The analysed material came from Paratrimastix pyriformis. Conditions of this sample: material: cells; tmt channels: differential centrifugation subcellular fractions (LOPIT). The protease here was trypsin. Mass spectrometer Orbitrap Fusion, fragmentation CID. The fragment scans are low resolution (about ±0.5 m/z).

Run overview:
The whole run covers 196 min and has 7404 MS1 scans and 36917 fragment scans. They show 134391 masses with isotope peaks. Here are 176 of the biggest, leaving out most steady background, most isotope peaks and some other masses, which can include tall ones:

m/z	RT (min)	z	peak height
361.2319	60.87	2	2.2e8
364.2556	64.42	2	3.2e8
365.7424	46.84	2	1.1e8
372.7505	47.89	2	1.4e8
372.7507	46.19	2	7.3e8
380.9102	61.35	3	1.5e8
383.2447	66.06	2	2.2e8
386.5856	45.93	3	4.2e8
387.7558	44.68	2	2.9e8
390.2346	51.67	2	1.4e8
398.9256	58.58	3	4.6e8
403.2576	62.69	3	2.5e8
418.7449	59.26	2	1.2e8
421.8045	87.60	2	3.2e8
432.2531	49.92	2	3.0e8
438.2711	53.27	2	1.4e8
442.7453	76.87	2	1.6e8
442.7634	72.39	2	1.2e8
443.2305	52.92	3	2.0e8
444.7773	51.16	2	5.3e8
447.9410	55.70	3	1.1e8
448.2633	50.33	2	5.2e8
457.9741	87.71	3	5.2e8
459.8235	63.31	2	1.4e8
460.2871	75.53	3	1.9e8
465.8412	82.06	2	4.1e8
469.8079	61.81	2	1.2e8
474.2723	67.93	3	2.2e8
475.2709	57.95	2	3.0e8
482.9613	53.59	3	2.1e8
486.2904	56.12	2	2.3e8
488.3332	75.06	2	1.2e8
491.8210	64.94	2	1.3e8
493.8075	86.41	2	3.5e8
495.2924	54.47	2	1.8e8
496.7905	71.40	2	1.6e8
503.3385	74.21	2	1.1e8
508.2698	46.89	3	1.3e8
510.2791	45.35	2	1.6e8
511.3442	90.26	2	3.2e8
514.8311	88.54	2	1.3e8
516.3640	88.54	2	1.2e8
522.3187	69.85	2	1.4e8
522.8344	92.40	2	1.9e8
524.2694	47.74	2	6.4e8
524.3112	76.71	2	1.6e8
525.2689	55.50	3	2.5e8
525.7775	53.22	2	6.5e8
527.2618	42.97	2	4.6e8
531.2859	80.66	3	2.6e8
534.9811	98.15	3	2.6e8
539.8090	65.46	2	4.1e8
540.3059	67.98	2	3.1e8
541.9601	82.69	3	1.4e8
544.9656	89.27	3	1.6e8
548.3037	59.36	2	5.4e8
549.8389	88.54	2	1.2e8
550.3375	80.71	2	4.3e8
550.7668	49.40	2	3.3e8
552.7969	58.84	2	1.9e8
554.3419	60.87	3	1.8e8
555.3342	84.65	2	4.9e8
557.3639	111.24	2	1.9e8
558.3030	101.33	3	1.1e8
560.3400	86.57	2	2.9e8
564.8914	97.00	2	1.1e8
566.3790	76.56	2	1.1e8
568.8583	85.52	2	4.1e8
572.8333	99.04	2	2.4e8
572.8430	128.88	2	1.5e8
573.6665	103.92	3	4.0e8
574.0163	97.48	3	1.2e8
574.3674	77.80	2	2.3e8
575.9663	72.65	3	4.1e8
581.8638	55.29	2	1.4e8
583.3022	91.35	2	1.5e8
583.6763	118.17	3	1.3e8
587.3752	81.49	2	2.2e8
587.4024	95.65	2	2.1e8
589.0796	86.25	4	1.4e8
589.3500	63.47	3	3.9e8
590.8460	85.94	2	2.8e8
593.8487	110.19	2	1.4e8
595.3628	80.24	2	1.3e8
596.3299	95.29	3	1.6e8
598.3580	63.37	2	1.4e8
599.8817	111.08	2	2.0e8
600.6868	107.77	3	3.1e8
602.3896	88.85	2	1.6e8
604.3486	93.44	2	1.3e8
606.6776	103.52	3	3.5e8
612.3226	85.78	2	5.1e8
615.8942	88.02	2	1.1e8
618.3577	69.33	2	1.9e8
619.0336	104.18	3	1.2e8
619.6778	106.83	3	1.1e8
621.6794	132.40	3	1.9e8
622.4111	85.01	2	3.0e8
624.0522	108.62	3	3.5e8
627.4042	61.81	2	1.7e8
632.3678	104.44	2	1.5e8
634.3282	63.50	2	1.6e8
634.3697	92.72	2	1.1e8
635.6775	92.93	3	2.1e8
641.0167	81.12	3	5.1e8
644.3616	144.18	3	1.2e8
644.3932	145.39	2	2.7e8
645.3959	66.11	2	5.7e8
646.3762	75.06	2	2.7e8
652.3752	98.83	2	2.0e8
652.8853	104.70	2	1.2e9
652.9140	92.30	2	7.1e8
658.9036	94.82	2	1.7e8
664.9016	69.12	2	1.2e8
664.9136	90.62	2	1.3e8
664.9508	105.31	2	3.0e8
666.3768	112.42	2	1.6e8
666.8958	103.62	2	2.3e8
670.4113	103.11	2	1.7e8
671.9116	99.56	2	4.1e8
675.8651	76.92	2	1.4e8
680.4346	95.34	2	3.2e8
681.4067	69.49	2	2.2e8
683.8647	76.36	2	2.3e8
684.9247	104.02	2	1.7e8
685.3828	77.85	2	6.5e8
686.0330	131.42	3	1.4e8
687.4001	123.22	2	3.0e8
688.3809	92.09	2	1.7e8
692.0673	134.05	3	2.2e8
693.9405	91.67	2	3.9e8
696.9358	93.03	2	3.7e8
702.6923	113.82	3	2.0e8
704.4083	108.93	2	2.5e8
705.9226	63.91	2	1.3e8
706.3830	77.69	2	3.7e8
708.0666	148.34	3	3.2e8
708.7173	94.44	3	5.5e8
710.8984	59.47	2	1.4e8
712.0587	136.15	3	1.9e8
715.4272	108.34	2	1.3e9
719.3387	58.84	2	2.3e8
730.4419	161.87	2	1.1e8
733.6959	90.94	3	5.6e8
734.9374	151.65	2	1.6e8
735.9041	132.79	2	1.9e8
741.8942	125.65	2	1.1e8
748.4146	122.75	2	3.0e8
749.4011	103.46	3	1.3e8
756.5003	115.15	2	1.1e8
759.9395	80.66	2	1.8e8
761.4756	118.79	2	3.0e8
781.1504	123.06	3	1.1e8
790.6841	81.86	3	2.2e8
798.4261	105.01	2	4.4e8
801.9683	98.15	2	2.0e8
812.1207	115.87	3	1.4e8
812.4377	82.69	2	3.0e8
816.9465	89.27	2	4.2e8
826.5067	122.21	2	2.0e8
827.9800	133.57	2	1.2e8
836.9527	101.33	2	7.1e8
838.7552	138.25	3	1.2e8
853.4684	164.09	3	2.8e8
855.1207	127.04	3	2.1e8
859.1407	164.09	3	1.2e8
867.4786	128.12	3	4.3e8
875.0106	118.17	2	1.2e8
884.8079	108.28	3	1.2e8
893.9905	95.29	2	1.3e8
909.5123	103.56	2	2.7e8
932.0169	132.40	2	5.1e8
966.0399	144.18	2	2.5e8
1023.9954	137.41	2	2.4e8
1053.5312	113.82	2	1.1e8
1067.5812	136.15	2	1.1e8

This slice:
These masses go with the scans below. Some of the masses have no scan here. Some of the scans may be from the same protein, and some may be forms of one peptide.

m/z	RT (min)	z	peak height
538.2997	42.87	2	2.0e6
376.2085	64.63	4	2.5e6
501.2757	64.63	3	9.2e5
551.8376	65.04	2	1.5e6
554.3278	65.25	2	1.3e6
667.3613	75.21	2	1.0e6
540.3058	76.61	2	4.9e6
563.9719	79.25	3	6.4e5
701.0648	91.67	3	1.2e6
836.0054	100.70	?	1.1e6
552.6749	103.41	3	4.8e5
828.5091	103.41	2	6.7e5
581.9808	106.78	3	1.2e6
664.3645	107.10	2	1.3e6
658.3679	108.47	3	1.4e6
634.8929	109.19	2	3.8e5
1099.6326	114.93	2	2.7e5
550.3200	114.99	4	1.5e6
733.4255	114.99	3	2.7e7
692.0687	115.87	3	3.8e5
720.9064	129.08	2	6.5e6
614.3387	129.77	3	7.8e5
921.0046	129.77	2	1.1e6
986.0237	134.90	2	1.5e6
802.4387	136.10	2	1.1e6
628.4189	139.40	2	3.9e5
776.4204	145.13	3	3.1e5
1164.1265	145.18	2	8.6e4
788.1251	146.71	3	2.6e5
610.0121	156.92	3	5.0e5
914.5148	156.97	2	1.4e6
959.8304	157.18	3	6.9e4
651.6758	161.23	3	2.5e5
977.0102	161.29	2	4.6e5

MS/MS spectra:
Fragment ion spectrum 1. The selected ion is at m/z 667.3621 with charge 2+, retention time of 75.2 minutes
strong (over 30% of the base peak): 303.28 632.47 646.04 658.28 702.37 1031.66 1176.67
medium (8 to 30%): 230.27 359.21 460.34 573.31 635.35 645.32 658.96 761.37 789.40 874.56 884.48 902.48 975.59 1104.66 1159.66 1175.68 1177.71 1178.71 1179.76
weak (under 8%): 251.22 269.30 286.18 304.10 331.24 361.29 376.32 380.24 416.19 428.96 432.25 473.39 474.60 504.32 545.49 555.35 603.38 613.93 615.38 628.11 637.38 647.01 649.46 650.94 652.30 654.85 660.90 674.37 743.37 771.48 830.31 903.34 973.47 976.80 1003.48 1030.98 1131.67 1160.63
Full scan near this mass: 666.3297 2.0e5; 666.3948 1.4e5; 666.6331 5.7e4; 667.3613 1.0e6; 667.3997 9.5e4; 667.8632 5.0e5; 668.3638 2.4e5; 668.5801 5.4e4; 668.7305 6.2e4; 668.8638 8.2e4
Candidate: [TMT6plex]-ETLESLEQR, probability 99%
From: IQ motif (PAPYR_3025, A0ABQ8UNM7)
Identified fragments:
303.28,y2
632.47,y5
761.37,y6
874.56,y7
975.59,y8
359.21,b1
460.34,b2
573.31,b3
702.37,b4
789.40,b5
902.48,b6
1031.66,b7
1159.66,b8
286.18,y2-NH3
615.38,y5-NH3
743.37,y6-H2O
555.35,b3-H2O
771.48,b5-H2O
884.48,b6-H2O
331.24,a1
1131.67,a8
658.28,parent-H2O^2+
903.34,b6 13C
1160.63,b8 13C

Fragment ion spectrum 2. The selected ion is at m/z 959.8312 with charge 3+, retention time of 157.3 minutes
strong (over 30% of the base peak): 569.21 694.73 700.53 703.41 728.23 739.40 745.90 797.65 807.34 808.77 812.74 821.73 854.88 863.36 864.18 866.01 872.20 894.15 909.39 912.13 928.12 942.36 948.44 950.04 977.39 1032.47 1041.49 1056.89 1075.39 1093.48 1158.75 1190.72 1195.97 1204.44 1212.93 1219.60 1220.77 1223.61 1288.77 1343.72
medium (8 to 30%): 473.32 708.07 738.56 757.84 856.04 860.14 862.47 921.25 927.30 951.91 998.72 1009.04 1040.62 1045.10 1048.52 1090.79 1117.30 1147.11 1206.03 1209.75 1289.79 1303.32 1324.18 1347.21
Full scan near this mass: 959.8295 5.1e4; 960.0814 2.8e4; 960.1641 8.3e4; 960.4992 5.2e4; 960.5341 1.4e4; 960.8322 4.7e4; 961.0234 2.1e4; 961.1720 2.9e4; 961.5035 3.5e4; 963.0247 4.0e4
Candidate: [TMT6plex]-TGQAIYGGLEWALVDNYLDHSLGR, probability 75%
From: Trafficking protein particle complex subunit 8 (PAPYR_5739, A0ABQ8UJE2), if the peptide is right
Identified fragments:
569.21,y5
797.65,y7
1288.77,y11
700.53,b5
863.36,b6
977.39,b8
1090.79,b9
1219.60,b10
1041.49,b17^2+
1223.61,b20^2+
1289.79,y11 13C

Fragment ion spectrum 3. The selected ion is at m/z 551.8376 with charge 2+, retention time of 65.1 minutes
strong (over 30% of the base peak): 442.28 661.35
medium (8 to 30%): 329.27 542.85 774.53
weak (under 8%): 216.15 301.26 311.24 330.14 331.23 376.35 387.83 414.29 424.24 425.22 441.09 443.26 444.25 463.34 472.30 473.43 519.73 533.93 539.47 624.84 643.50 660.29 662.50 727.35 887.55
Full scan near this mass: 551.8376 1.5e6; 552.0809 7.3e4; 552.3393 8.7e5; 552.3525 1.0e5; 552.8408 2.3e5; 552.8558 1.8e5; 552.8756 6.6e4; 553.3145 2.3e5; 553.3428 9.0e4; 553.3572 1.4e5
Candidate: NTIIPTSK[TMT6plex], probability 99%
From: Trafficking protein particle complex subunit 8 (PAPYR_5739, A0ABQ8UJE2)
Identified fragments:
376.35,y1
463.34,y2
661.35,y4
331.23,y4^2+
774.53,y5
387.83,y5^2+
887.55,y6
216.15,b2
329.27,b3
442.28,b4
311.24,b3-H2O
424.24,b4-H2O
301.26,a3
542.85,parent-H2O^2+
443.26,b4 13C
662.50,y4 13C

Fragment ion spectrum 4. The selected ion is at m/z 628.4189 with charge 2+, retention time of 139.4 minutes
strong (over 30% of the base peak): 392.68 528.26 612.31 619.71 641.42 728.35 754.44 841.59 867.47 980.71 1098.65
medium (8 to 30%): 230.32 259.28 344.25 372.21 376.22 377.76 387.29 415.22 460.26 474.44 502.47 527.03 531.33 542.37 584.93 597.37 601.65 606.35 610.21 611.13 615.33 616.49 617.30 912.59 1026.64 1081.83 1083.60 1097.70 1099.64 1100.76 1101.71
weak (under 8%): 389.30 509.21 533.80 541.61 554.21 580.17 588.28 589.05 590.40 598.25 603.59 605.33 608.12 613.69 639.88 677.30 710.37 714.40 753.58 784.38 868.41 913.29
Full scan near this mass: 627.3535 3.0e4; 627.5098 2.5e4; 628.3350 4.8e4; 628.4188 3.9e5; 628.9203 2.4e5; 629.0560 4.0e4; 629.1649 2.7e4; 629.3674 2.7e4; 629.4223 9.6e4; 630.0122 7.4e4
Candidate: [TMT6plex]-NAILLLLTR, probability 99%
From: IQ motif (PAPYR_3025, A0ABQ8UNM7)
Identified fragments:
389.30,y3
615.33,y5
728.35,y6
841.59,y7
912.59,y8
344.25,b1
415.22,b2
528.26,b3
641.42,b4
754.44,b5
867.47,b6
980.71,b7
1081.83,b8
372.21,y3-NH3
597.37,y5-H2O
710.37,y6-H2O
387.29,a2
619.71,parent-H2O^2+
598.25,y5-H2O 13C
868.41,b6 13C

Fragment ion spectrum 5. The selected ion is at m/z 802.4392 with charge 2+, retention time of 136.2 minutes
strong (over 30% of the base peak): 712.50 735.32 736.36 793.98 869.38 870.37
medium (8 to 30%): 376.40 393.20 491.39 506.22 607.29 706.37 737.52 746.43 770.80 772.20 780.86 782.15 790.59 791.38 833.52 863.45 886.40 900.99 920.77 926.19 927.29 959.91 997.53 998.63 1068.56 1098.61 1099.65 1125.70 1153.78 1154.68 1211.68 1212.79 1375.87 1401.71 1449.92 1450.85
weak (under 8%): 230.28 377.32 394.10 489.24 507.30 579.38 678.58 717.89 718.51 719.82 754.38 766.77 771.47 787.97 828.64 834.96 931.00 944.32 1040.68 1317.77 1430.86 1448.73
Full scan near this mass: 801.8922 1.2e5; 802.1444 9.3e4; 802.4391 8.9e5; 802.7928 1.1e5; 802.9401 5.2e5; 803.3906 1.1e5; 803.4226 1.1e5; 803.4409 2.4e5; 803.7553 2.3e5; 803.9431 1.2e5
Candidate: [TMT6plex]-YLTFDGLNYLR, probability 99%
From: 40S ribosomal protein S10 (PAPYR_6032, A0ABQ8UG20)
Identified fragments:
735.32,y6
997.53,y8
1098.61,y9
1211.68,y10
393.20,b1
506.22,b2
607.29,b3
754.38,b4
869.38,b5
489.24,b2-NH3
579.38,a3
1401.71,a10
394.10,b1 13C
507.30,b2 13C
998.63,y8 13C

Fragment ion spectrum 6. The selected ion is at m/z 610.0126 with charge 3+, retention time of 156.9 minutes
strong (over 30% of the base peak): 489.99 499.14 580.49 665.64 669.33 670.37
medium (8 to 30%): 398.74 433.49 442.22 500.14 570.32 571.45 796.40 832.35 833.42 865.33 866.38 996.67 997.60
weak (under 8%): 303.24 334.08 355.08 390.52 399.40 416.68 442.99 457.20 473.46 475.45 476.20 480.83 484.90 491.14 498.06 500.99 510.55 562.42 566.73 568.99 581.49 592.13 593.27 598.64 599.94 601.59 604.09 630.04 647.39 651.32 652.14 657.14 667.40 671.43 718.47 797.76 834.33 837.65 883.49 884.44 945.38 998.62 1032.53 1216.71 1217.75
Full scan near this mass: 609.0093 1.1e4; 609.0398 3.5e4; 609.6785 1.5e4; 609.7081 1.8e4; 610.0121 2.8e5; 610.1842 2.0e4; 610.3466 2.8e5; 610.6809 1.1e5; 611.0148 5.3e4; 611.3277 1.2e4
Candidate: [TMT6plex]-ILNPESLYGIPVFH, probability 99%
From: Aldose reductase A (PAPYR_6371, A0ABQ8UFD7)
Identified fragments:
499.14,y4
669.33,y6
832.35,y7
416.68,y7^2+
945.38,y8
473.46,y8^2+
1032.53,y9
570.32,b3
667.40,b4
796.40,b5
398.74,b5^2+
883.49,b6
442.22,b6^2+
996.67,b7
580.49,b8^2+
1216.71,b9
665.64,b10^2+
651.32,y6-H2O
489.99,b7-H2O^2+
599.94,b9-H2O^2+
500.14,y4 13C
833.42,y7 13C

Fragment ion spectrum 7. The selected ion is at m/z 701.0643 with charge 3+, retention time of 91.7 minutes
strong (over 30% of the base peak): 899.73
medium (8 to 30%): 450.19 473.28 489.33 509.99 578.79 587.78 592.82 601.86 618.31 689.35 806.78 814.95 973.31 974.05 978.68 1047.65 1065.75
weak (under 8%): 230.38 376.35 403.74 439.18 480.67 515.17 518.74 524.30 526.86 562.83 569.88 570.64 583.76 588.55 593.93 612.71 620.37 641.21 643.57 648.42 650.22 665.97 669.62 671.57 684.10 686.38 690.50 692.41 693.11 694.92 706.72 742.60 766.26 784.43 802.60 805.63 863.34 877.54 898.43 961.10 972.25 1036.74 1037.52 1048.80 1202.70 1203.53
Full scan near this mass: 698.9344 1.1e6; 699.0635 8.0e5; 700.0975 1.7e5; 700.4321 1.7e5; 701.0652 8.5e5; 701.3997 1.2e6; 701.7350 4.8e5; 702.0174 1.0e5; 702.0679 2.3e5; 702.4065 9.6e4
Candidate: [TMT6plex]-KDFWATSHPIAELK[TMT6plex], probability 55%; K[TMT6plex]DFWATSHPIAELK[TMT6plex], probability 45%
From: 40S ribosomal protein S10 (PAPYR_6032, A0ABQ8UG20)
Identified fragments (first sequence):
376.35,y1
489.33,y2
618.31,y3
689.35,y4
802.60,y5
899.73,y6
1036.74,y7
648.42,y10^2+
814.95,y12^2+
473.28,b2
620.37,b3
877.54,b5
978.68,b6
1065.75,b7
1202.70,b8
601.86,b8^2+
742.60,b11^2+
509.99,y7-H2O^2+
1047.65,b7-H2O
592.82,b8-H2O^2+
690.50,y4 13C
1048.80,b7-H2O 13C
1203.53,b8 13C

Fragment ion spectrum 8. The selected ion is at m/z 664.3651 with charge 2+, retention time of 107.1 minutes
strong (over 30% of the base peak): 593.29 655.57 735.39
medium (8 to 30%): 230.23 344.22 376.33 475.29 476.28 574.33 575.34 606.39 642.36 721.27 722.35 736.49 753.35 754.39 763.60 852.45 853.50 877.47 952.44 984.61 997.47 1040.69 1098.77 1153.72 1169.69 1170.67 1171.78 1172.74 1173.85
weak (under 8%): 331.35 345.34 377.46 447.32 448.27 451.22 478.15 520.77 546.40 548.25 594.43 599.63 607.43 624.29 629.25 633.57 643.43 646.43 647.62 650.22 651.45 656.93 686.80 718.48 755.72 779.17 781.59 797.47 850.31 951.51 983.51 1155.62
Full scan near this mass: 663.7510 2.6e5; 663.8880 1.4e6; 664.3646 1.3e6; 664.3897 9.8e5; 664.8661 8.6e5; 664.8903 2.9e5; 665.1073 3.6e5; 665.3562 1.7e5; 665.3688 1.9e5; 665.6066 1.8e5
Compared with scan 5, the neutral mass is about 276.15 Da lighter. Recurring here: scan 5's y6 and y8. Shifted by that mass: scan 5's b3 to 331.35 (b1 here), b4 to 478.15 (b2 here), b5 to 593.29 (b3 here).
Candidate: [TMT6plex]-TFDGLNYLR, probability 99%
From: 40S ribosomal protein S10 (PAPYR_6032, A0ABQ8UG20)
Identified fragments:
451.22,y3
735.39,y6
997.47,y8
331.35,b1
478.15,b2
593.29,b3
650.22,b4
763.60,b5
877.47,b6
1040.69,b7
1153.72,b8
548.25,y4-NH3
718.48,y6-NH3
655.57,parent-H2O^2+
594.43,b3 13C
736.49,y6 13C

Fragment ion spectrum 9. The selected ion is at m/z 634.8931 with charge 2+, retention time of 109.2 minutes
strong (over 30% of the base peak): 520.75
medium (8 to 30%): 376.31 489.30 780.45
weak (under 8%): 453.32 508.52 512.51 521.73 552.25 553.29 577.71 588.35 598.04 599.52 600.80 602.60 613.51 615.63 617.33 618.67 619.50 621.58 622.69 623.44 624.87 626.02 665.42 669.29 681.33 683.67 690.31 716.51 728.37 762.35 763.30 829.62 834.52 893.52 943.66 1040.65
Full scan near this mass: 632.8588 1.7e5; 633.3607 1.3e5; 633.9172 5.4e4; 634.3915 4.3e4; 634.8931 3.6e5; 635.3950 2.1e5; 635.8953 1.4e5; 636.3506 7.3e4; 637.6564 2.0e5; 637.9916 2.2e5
Candidate: DIPNLQVIK[TMT6plex], probability 99%
From: 40S ribosomal protein S10 (PAPYR_6032, A0ABQ8UG20)
Identified fragments:
376.31,y1
489.30,y2
588.35,y3
716.51,y4
1040.65,y7
520.75,y7^2+
553.29,b5
681.33,b6
780.45,b7
893.52,b8
626.02,parent-H2O^2+

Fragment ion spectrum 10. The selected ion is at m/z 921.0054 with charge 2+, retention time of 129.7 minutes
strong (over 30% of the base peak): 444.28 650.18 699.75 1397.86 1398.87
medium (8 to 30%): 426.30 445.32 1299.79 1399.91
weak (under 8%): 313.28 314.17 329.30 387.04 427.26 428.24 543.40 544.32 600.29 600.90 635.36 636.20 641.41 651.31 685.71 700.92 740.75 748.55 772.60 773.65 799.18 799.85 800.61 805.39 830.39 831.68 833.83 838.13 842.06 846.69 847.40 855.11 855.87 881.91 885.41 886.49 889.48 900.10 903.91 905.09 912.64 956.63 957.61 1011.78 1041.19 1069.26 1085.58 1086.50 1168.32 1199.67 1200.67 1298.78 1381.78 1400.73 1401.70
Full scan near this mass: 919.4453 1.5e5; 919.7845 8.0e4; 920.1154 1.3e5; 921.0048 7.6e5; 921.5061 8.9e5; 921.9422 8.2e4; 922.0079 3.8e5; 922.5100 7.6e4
Candidate: [TMT6plex]-EYLHLAENVVPNTL, probability 99%
From: 40S ribosomal protein S10 (PAPYR_6032, A0ABQ8UG20)
Identified fragments:
444.28,y4
543.40,y5
772.60,b4
1085.58,b7
1199.67,b8
1298.78,b9
650.18,b9^2+
1397.86,b10
699.75,b10^2+
426.30,y4-H2O
445.32,y4 13C
544.32,y5 13C
773.65,b4 13C
1086.50,b7 13C

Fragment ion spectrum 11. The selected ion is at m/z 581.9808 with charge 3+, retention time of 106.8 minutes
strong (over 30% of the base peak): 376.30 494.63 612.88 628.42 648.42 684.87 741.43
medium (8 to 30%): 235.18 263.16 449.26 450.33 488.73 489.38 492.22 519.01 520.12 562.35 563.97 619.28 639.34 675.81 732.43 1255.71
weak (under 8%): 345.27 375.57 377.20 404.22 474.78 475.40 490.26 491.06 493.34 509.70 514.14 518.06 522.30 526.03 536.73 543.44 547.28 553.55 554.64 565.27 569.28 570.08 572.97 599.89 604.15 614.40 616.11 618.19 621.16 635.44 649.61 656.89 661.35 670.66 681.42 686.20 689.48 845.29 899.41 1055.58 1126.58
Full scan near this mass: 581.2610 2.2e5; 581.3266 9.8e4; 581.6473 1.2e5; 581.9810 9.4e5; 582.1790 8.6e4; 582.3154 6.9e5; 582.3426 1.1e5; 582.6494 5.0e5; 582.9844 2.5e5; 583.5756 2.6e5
Candidate: DFWATSHPIAELK[TMT6plex], probability 99%
From: 40S ribosomal protein S10 (PAPYR_6032, A0ABQ8UG20)
Identified fragments:
376.30,y1
489.38,y2
689.48,y4
345.27,y4^2+
519.01,y7^2+
562.35,y8^2+
612.88,y9^2+
648.42,y10^2+
741.43,y11^2+
494.63,y11^3+
263.16,b2
449.26,b3
520.12,b4
621.16,b5
845.29,b7
1055.58,b9
1126.58,b10
563.97,b10^2+
1255.71,b11
628.42,b11^2+
684.87,b12^2+
639.34,y10-H2O^2+
732.43,y11-H2O^2+
619.28,b11-H2O^2+
675.81,b12-H2O^2+
235.18,a2
492.22,a4
377.20,y1 13C
490.26,y2 13C

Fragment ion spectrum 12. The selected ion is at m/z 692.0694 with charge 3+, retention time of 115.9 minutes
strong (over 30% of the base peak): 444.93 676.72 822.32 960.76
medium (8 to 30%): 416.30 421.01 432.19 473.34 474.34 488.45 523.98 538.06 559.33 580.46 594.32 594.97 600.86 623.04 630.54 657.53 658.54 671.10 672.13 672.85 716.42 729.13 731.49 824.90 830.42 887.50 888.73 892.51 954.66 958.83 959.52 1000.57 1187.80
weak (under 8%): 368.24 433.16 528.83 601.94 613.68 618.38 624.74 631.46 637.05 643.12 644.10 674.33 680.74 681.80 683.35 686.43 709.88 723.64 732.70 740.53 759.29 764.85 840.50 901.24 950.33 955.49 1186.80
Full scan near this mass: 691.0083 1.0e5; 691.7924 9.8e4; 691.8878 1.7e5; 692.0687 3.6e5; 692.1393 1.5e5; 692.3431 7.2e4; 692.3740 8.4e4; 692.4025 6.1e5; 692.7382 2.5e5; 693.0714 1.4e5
Candidate: [TMT6plex]-ADK[TMT6plex]DSVLGVLADSAVR, probability 99%
From: RING-type domain-containing protein (PAPYR_4544, A0ABQ8UJU8)
Identified fragments:
432.19,y4
618.38,y6
731.49,y7
830.42,y8
1000.57,y10
1186.80,y12
416.30,b2
488.45,b5^2+
538.06,b6^2+
1187.80,b7
623.04,b8^2+
672.85,b9^2+
729.13,b10^2+
822.32,b12^2+
901.24,b14^2+
594.32,b7^2+ or y12^2+
887.50,y9 or y15^2+
433.16,y4 13C

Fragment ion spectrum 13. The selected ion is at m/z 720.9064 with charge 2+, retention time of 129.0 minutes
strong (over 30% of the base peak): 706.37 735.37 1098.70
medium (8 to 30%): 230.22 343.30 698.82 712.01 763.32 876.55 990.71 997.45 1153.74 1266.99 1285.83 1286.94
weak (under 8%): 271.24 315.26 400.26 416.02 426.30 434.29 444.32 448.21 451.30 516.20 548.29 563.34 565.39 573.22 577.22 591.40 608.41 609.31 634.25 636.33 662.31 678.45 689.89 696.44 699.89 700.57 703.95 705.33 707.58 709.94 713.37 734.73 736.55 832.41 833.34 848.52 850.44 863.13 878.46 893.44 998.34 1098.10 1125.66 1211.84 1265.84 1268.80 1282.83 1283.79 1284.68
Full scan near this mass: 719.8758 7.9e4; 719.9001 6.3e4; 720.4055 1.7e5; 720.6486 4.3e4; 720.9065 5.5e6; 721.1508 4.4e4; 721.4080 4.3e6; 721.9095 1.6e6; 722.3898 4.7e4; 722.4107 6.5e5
Against scan 8, the neutral mass is about 113.08 Da heavier. The peaks in common include scan 8's y3, y6 and y8. Shifted by that mass: that scan's b1 to 444.32 (b2 here), b2 to 591.40 (b3 here), b3 to 706.37 (b4 here), b4 to 763.32 (b5 here), b5 to 876.55 (b6 here).
Candidate: [TMT6plex]-LTFDGLNYLR, probability 99%
From: 40S ribosomal protein S10 (PAPYR_6032, A0ABQ8UG20)
Identified fragments:
451.30,y3
565.39,y4
735.37,y6
850.44,y7
997.45,y8
1098.70,y9
343.30,b1
444.32,b2
591.40,b3
706.37,b4
763.32,b5
876.55,b6
990.71,b7
1153.74,b8
1266.99,b9
548.29,y4-NH3
315.26,a1
848.52,a6
712.01,parent-H2O^2+
736.55,y6 13C
998.34,y8 13C

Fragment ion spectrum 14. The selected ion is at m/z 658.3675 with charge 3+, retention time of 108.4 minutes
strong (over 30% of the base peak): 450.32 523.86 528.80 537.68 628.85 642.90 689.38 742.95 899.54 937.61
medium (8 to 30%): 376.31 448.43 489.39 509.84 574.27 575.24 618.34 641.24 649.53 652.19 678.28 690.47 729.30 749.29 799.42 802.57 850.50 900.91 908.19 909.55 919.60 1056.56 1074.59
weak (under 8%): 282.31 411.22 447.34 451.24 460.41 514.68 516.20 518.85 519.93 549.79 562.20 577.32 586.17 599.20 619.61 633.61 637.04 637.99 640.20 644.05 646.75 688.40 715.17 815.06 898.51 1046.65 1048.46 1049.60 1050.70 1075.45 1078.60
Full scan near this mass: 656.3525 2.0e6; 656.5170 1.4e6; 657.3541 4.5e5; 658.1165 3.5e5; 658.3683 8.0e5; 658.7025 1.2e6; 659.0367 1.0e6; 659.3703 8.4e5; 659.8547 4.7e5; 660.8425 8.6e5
Relative to scan 11, the neutral mass is about 229.16 Da heavier. The peaks in common include that scan's y1, y2, y4 and y7^2+. Shifted by that mass, divided by the ion's charge: that scan's b3 to 678.28, b4 to 749.29, b5 to 850.50, b7 to 1074.59, b11^2+ to 742.95.
Candidate: [TMT6plex]-DFWATSHPIAELK[TMT6plex], probability 99%
From: 40S ribosomal protein S10 (PAPYR_6032, A0ABQ8UG20)
Identified fragments:
376.31,y1
489.39,y2
618.34,y3
689.38,y4
802.57,y5
899.54,y6
450.32,y6^2+
518.85,y7^2+
815.06,y12^2+
678.28,b3
749.29,b4
850.50,b5
937.61,b6
1074.59,b7
537.68,b7^2+
642.90,b9^2+
742.95,b11^2+
799.42,b12^2+
509.84,y7-H2O^2+
1056.56,b7-H2O
528.80,b7-H2O^2+
690.47,y4 13C
1075.45,b7 13C

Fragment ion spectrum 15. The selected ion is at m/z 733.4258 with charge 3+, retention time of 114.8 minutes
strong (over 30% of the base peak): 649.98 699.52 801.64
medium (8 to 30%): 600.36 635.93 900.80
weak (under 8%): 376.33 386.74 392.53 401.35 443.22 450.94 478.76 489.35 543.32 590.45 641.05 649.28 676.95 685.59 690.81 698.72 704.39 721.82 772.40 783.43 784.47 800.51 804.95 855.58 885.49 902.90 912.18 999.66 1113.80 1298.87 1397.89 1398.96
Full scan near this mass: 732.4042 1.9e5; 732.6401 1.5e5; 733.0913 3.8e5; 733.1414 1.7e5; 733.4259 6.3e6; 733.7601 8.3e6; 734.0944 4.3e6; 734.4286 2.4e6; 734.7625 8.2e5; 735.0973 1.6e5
Relative to scan 10, the neutral mass is about 357.26 Da heavier. The peaks in common include that scan's b9^2+, b10 and b10^2+. Shifted by that mass: scan 10's y4 to 801.64 (y5 here), y5 to 900.80 (y6 here).
Candidate: [TMT6plex]-EYLHLAENVVPNTLK[TMT6plex], probability 99%
From: 40S ribosomal protein S10 (PAPYR_6032, A0ABQ8UG20)
Identified fragments:
376.33,y1
489.35,y2
590.45,y3
704.39,y4
801.64,y5
401.35,y5^2+
900.80,y6
999.66,y7
1113.80,y8
386.74,b4^2+
478.76,b6^2+
543.32,b7^2+
600.36,b8^2+
649.98,b9^2+
1397.89,b10
699.52,b10^2+
784.47,y5-NH3
641.05,b9-H2O^2+
1398.96,b10 13C

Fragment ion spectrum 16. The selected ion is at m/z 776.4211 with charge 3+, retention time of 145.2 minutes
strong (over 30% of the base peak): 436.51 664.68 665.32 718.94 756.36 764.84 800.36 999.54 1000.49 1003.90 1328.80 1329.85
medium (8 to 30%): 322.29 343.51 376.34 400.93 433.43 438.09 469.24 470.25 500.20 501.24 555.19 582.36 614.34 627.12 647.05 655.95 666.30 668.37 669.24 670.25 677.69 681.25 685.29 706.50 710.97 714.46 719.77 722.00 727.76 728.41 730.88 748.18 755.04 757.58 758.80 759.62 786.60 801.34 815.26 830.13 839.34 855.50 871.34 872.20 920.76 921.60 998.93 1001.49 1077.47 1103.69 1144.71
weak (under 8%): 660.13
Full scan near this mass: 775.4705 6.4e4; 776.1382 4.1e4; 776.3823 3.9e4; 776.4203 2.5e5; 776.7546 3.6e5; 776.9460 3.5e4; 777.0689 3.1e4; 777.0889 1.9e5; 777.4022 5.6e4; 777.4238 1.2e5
Candidate: [TMT6plex]-ALSLADAQPSSTTVSSLFFR, probability 99%
From: Transmembrane protein (PAPYR_10435, A0ABQ8UAZ3)
Identified fragments:
322.29,y2
469.24,y3
582.36,y4
669.24,y5
756.36,y6
855.50,y7
1144.71,y10
1328.80,y12
665.32,y12^2+
764.84,y14^2+
501.24,b3
614.34,b4
685.29,b5
800.36,b6
871.34,b7
436.51,b7^2+
999.54,b8
786.60,b14^2+
830.13,b15^2+
1003.90,b18^2+
470.25,y3 13C
670.25,y5 13C
801.34,b6 13C
1000.49,b8 13C

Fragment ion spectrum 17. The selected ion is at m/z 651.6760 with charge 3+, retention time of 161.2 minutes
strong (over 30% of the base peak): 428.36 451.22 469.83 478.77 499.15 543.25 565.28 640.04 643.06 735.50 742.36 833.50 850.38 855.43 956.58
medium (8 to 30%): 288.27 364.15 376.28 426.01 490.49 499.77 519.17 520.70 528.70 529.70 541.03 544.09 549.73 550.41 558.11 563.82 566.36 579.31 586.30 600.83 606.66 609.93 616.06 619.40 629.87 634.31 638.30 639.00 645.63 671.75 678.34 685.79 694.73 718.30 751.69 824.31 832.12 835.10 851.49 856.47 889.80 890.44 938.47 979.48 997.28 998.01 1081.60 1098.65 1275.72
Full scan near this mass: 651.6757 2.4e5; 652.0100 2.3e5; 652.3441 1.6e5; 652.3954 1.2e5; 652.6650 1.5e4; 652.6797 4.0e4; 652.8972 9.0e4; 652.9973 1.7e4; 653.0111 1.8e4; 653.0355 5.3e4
Relative to scan 5, this peptide measures about 349.14 Da heavier. Shared peaks include that scan's y6 and y9. Shifted by that mass: scan 5's b1 to 742.36 (b3 here), b2 to 855.43 (b4 here), b3 to 956.58 (b5 here).
Candidate: [TMT6plex]-YWYLTFDGLNYLR, probability 99%
From: 40S ribosomal protein S10 (PAPYR_6032, A0ABQ8UG20)
Identified fragments:
288.27,y2
451.22,y3
565.28,y4
678.34,y5
735.50,y6
850.38,y7
426.01,y7^2+
499.15,y8^2+
1098.65,y9
549.73,y9^2+
579.31,b2
742.36,b3
855.43,b4
428.36,b4^2+
956.58,b5
478.77,b5^2+
609.93,b7^2+
1275.72,b8
638.30,b8^2+
694.73,b9^2+
833.50,b11^2+
890.44,b12^2+
979.48,y8-H2O
938.47,b5-H2O
543.25,b6-H2O^2+
600.83,b7-H2O^2+
685.79,b9-H2O^2+
645.63,parent-H2O^3+
566.36,y4 13C
851.49,y7 13C
856.47,b4 13C

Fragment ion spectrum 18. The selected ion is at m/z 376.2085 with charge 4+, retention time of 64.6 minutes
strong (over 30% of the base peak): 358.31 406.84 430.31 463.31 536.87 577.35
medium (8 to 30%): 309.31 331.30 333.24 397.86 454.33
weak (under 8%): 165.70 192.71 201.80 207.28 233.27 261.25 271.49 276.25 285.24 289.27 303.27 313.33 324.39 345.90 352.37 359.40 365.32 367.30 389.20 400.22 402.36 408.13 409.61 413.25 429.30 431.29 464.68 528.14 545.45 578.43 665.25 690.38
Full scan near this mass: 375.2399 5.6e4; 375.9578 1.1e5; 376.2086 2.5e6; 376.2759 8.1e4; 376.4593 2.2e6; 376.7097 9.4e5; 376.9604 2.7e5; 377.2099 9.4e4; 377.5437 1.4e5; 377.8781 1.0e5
Candidate: [TMT6plex]-TVFIFHDHTR, probability 99%
From: Trafficking protein particle complex subunit 8 (PAPYR_5739, A0ABQ8UJE2)
Identified fragments:
413.25,y3
333.24,y5^2+
406.84,y6^2+
463.31,y7^2+
309.31,y7^3+
536.87,y8^2+
358.31,y8^3+
331.30,b1
430.31,b2
577.35,b3
690.38,b4
397.86,y6-H2O^2+
454.33,y7-H2O^2+
303.27,a1
431.29,b2 13C
578.43,b3 13C

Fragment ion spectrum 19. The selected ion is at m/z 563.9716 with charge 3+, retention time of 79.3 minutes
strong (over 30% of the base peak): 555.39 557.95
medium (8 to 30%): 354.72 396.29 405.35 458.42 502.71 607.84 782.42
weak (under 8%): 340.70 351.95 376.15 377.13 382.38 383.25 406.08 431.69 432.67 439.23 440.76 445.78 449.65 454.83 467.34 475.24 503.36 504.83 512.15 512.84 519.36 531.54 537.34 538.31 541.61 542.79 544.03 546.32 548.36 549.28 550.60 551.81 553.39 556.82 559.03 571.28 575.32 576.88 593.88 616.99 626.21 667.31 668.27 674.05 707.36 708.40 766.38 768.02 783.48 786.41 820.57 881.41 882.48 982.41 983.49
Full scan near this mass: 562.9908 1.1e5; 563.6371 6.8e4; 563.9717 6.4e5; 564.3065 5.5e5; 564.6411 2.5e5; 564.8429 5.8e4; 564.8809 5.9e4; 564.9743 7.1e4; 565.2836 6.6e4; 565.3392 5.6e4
Candidate: [TMT6plex]-VELHTVDEVTYR, probability 99%
From: Trafficking protein particle complex subunit 8 (PAPYR_5739, A0ABQ8UJE2)
Identified fragments:
439.23,y3
538.31,y4
667.31,y5
782.42,y6
881.41,y7
982.41,y8
616.99,y10^2+
458.42,b2
571.28,b3
708.40,b4
354.72,b4^2+
405.35,b5^2+
576.88,b8^2+
607.84,y10-H2O^2+
396.29,b5-H2O^2+
557.95,parent-H2O^3+
668.27,y5 13C
783.48,y6 13C
882.48,y7 13C
983.49,y8 13C

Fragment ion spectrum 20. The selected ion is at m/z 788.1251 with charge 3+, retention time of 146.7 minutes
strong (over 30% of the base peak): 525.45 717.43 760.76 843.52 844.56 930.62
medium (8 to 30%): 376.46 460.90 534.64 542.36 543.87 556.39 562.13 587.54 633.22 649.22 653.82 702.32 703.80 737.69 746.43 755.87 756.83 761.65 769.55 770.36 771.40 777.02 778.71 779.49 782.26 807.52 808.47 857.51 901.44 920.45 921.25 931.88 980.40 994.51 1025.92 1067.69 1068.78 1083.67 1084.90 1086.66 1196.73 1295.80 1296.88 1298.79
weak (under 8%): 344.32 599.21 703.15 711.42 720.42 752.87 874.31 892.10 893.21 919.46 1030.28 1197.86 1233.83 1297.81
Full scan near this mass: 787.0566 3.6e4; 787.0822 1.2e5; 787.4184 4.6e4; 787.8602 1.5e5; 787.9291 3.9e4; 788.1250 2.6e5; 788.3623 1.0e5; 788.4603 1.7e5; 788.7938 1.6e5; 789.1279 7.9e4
Candidate: [TMT6plex]-LSYVDLYLVHSPIAWK[TMT6plex], probability 99%
From: Aldose reductase A (PAPYR_6371, A0ABQ8UFD7)
Identified fragments:
376.46,y1
746.43,y4
843.52,y5
930.62,y6
1067.69,y7
778.71,y11^2+
807.52,b5
920.45,b6
1083.67,b7
1196.73,b8
599.21,b8^2+
1295.80,b9
760.76,b11^2+
769.55,y11-H2O^2+
892.10,b14-H2O^2+
782.26,parent-H2O^3+
808.47,b5 13C
844.56,y5 13C
1068.78,y7 13C
1197.86,b8 13C

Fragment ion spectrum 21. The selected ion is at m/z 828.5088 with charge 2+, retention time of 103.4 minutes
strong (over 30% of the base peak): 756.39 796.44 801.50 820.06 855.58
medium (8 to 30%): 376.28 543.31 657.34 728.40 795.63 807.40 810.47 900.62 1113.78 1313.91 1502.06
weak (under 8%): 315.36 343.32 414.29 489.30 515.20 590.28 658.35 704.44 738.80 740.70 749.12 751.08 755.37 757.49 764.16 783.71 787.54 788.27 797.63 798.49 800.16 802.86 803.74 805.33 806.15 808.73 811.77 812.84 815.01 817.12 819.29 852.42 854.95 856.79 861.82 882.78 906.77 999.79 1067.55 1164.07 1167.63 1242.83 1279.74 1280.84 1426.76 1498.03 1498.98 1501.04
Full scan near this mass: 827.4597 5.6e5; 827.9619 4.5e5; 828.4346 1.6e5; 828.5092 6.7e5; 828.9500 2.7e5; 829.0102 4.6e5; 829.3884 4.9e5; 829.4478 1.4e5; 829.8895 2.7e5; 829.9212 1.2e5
Relative to scan 15, the neutral mass is about 542.25 Da lighter. Recurring here: that scan's y1, y2, y3, y4, y5, y6, y7 and y8. Shifted by that mass: that scan's b10 to 855.58 (b6 here).
Candidate: [TMT6plex]-LAENVVPNTLK[TMT6plex], probability 99%
From: 40S ribosomal protein S10 (PAPYR_6032, A0ABQ8UG20)
Identified fragments:
376.28,y1
489.30,y2
590.28,y3
704.44,y4
801.50,y5
900.62,y6
999.79,y7
1113.78,y8
1242.83,y9
1313.91,y10
343.32,b1
414.29,b2
543.31,b3
657.34,b4
756.39,b5
855.58,b6
1167.63,b9
1280.84,b10
315.36,a1
515.20,a3
728.40,a5
658.35,b4 13C
757.49,b5 13C

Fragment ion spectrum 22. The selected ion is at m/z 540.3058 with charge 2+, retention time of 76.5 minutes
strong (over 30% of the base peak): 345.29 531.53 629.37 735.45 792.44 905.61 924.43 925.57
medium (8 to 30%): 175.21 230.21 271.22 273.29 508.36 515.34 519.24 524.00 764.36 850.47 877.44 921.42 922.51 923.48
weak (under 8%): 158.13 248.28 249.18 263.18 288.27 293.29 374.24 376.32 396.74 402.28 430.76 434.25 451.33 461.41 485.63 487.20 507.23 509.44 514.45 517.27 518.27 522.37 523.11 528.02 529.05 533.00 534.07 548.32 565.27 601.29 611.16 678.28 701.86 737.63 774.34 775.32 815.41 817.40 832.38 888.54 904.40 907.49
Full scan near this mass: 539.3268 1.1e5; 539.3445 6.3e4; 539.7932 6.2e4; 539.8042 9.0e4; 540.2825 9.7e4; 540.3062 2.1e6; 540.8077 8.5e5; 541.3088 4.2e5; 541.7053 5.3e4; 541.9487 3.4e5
Against scan 8, this peptide measures about 248.12 Da lighter. The peaks in common include that scan's y3 and y6. Moved by the same mass: scan 8's b3 to 345.29 (b1 here), b4 to 402.28 (b2 here), b5 to 515.34 (b3 here), b6 to 629.37 (b4 here), b7 to 792.44 (b5 here).
Candidate: [TMT6plex]-DGLNYLR, probability 99%
From: 40S ribosomal protein S10 (PAPYR_6032, A0ABQ8UG20)
Identified fragments:
175.21,y1
288.27,y2
451.33,y3
565.27,y4
735.45,y6
345.29,b1
402.28,b2
515.34,b3
629.37,b4
792.44,b5
905.61,b6
158.13,y1-NH3
271.22,y2-NH3
434.25,y3-NH3
548.32,y4-NH3
774.34,b5-H2O
888.54,b6-NH3
374.24,a2
531.53,parent-H2O^2+

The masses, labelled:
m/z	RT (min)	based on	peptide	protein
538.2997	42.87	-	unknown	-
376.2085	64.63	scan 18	[TMT6plex]-TVFIFHDHTR	Trafficking protein particle complex subunit 8 (A0ABQ8UJE2)
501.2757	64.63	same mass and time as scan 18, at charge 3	[TMT6plex]-TVFIFHDHTR	Trafficking protein particle complex subunit 8 (A0ABQ8UJE2)
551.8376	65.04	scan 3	NTIIPTSK[TMT6plex]	Trafficking protein particle complex subunit 8 (A0ABQ8UJE2)
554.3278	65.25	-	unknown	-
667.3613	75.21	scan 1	[TMT6plex]-ETLESLEQR	IQ motif (A0ABQ8UNM7)
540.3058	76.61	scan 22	[TMT6plex]-DGLNYLR	40S ribosomal protein S10 (A0ABQ8UG20)
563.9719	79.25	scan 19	[TMT6plex]-VELHTVDEVTYR	Trafficking protein particle complex subunit 8 (A0ABQ8UJE2)
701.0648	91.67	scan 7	[TMT6plex]-KDFWATSHPIAELK[TMT6plex] (site uncertain)	40S ribosomal protein S10 (A0ABQ8UG20)
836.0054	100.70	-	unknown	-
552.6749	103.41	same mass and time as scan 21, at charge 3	[TMT6plex]-LAENVVPNTLK[TMT6plex]	40S ribosomal protein S10 (A0ABQ8UG20)
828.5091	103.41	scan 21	[TMT6plex]-LAENVVPNTLK[TMT6plex]	40S ribosomal protein S10 (A0ABQ8UG20)
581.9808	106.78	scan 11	DFWATSHPIAELK[TMT6plex]	40S ribosomal protein S10 (A0ABQ8UG20)
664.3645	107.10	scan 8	[TMT6plex]-TFDGLNYLR	40S ribosomal protein S10 (A0ABQ8UG20)
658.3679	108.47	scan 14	[TMT6plex]-DFWATSHPIAELK[TMT6plex]	40S ribosomal protein S10 (A0ABQ8UG20)
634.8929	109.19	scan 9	DIPNLQVIK[TMT6plex]	40S ribosomal protein S10 (A0ABQ8UG20)
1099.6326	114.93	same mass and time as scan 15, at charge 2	[TMT6plex]-EYLHLAENVVPNTLK[TMT6plex]	40S ribosomal protein S10 (A0ABQ8UG20)
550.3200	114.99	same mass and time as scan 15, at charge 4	[TMT6plex]-EYLHLAENVVPNTLK[TMT6plex]	40S ribosomal protein S10 (A0ABQ8UG20)
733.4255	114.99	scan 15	[TMT6plex]-EYLHLAENVVPNTLK[TMT6plex]	40S ribosomal protein S10 (A0ABQ8UG20)
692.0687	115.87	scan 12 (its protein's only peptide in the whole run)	[TMT6plex]-ADK[TMT6plex]DSVLGVLADSAVR	RING-type domain-containing protein (A0ABQ8UJU8) (rests on one peptide)
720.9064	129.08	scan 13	[TMT6plex]-LTFDGLNYLR	40S ribosomal protein S10 (A0ABQ8UG20)
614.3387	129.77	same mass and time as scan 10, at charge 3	[TMT6plex]-EYLHLAENVVPNTL	40S ribosomal protein S10 (A0ABQ8UG20)
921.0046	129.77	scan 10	[TMT6plex]-EYLHLAENVVPNTL	40S ribosomal protein S10 (A0ABQ8UG20)
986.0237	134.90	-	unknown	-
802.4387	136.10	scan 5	[TMT6plex]-YLTFDGLNYLR	40S ribosomal protein S10 (A0ABQ8UG20)
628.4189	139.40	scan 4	[TMT6plex]-NAILLLLTR	IQ motif (A0ABQ8UNM7)
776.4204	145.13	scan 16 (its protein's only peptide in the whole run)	[TMT6plex]-ALSLADAQPSSTTVSSLFFR	Transmembrane protein (A0ABQ8UAZ3) (rests on one peptide)
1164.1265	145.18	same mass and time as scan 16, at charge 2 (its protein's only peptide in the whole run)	[TMT6plex]-ALSLADAQPSSTTVSSLFFR	Transmembrane protein (A0ABQ8UAZ3) (rests on one peptide)
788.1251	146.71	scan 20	[TMT6plex]-LSYVDLYLVHSPIAWK[TMT6plex]	Aldose reductase A (A0ABQ8UFD7)
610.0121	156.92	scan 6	[TMT6plex]-ILNPESLYGIPVFH	Aldose reductase A (A0ABQ8UFD7)
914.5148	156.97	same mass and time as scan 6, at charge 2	[TMT6plex]-ILNPESLYGIPVFH	Aldose reductase A (A0ABQ8UFD7)
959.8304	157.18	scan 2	[TMT6plex]-TGQAIYGGLEWALVDNYLDHSLGR (uncertain)	Trafficking protein particle complex subunit 8 (A0ABQ8UJE2), if the peptide is right
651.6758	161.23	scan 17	[TMT6plex]-YWYLTFDGLNYLR	40S ribosomal protein S10 (A0ABQ8UG20)
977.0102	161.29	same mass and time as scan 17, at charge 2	[TMT6plex]-YWYLTFDGLNYLR	40S ribosomal protein S10 (A0ABQ8UG20)

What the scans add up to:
- Scans 1 and 4: 2 peptides of IQ motif (PAPYR_3025, A0ABQ8UNM7). These scans cover residues 129-137 and 220-228 of its 401 residues.
- Scans 3, 18 and 19: 3 peptides of Trafficking protein particle complex subunit 8 (PAPYR_5739, A0ABQ8UJE2). These scans cover residues 203-212, 306-313 and 521-532 of its 1241 residues. Scan 2 may belong here too.
- Scans 5, 7, 8, 9, 10, 11, 13, 14, 15, 17, 21 and 22: 11 peptides of 40S ribosomal protein S10 (PAPYR_6032, A0ABQ8UG20). These scans cover residues 93-115 and 136-163 of its 221 residues.
- Scans 6 and 20: 2 peptides of Aldose reductase A (PAPYR_6371, A0ABQ8UFD7). These scans cover residues 497-512 and 692-705 of its 705 residues.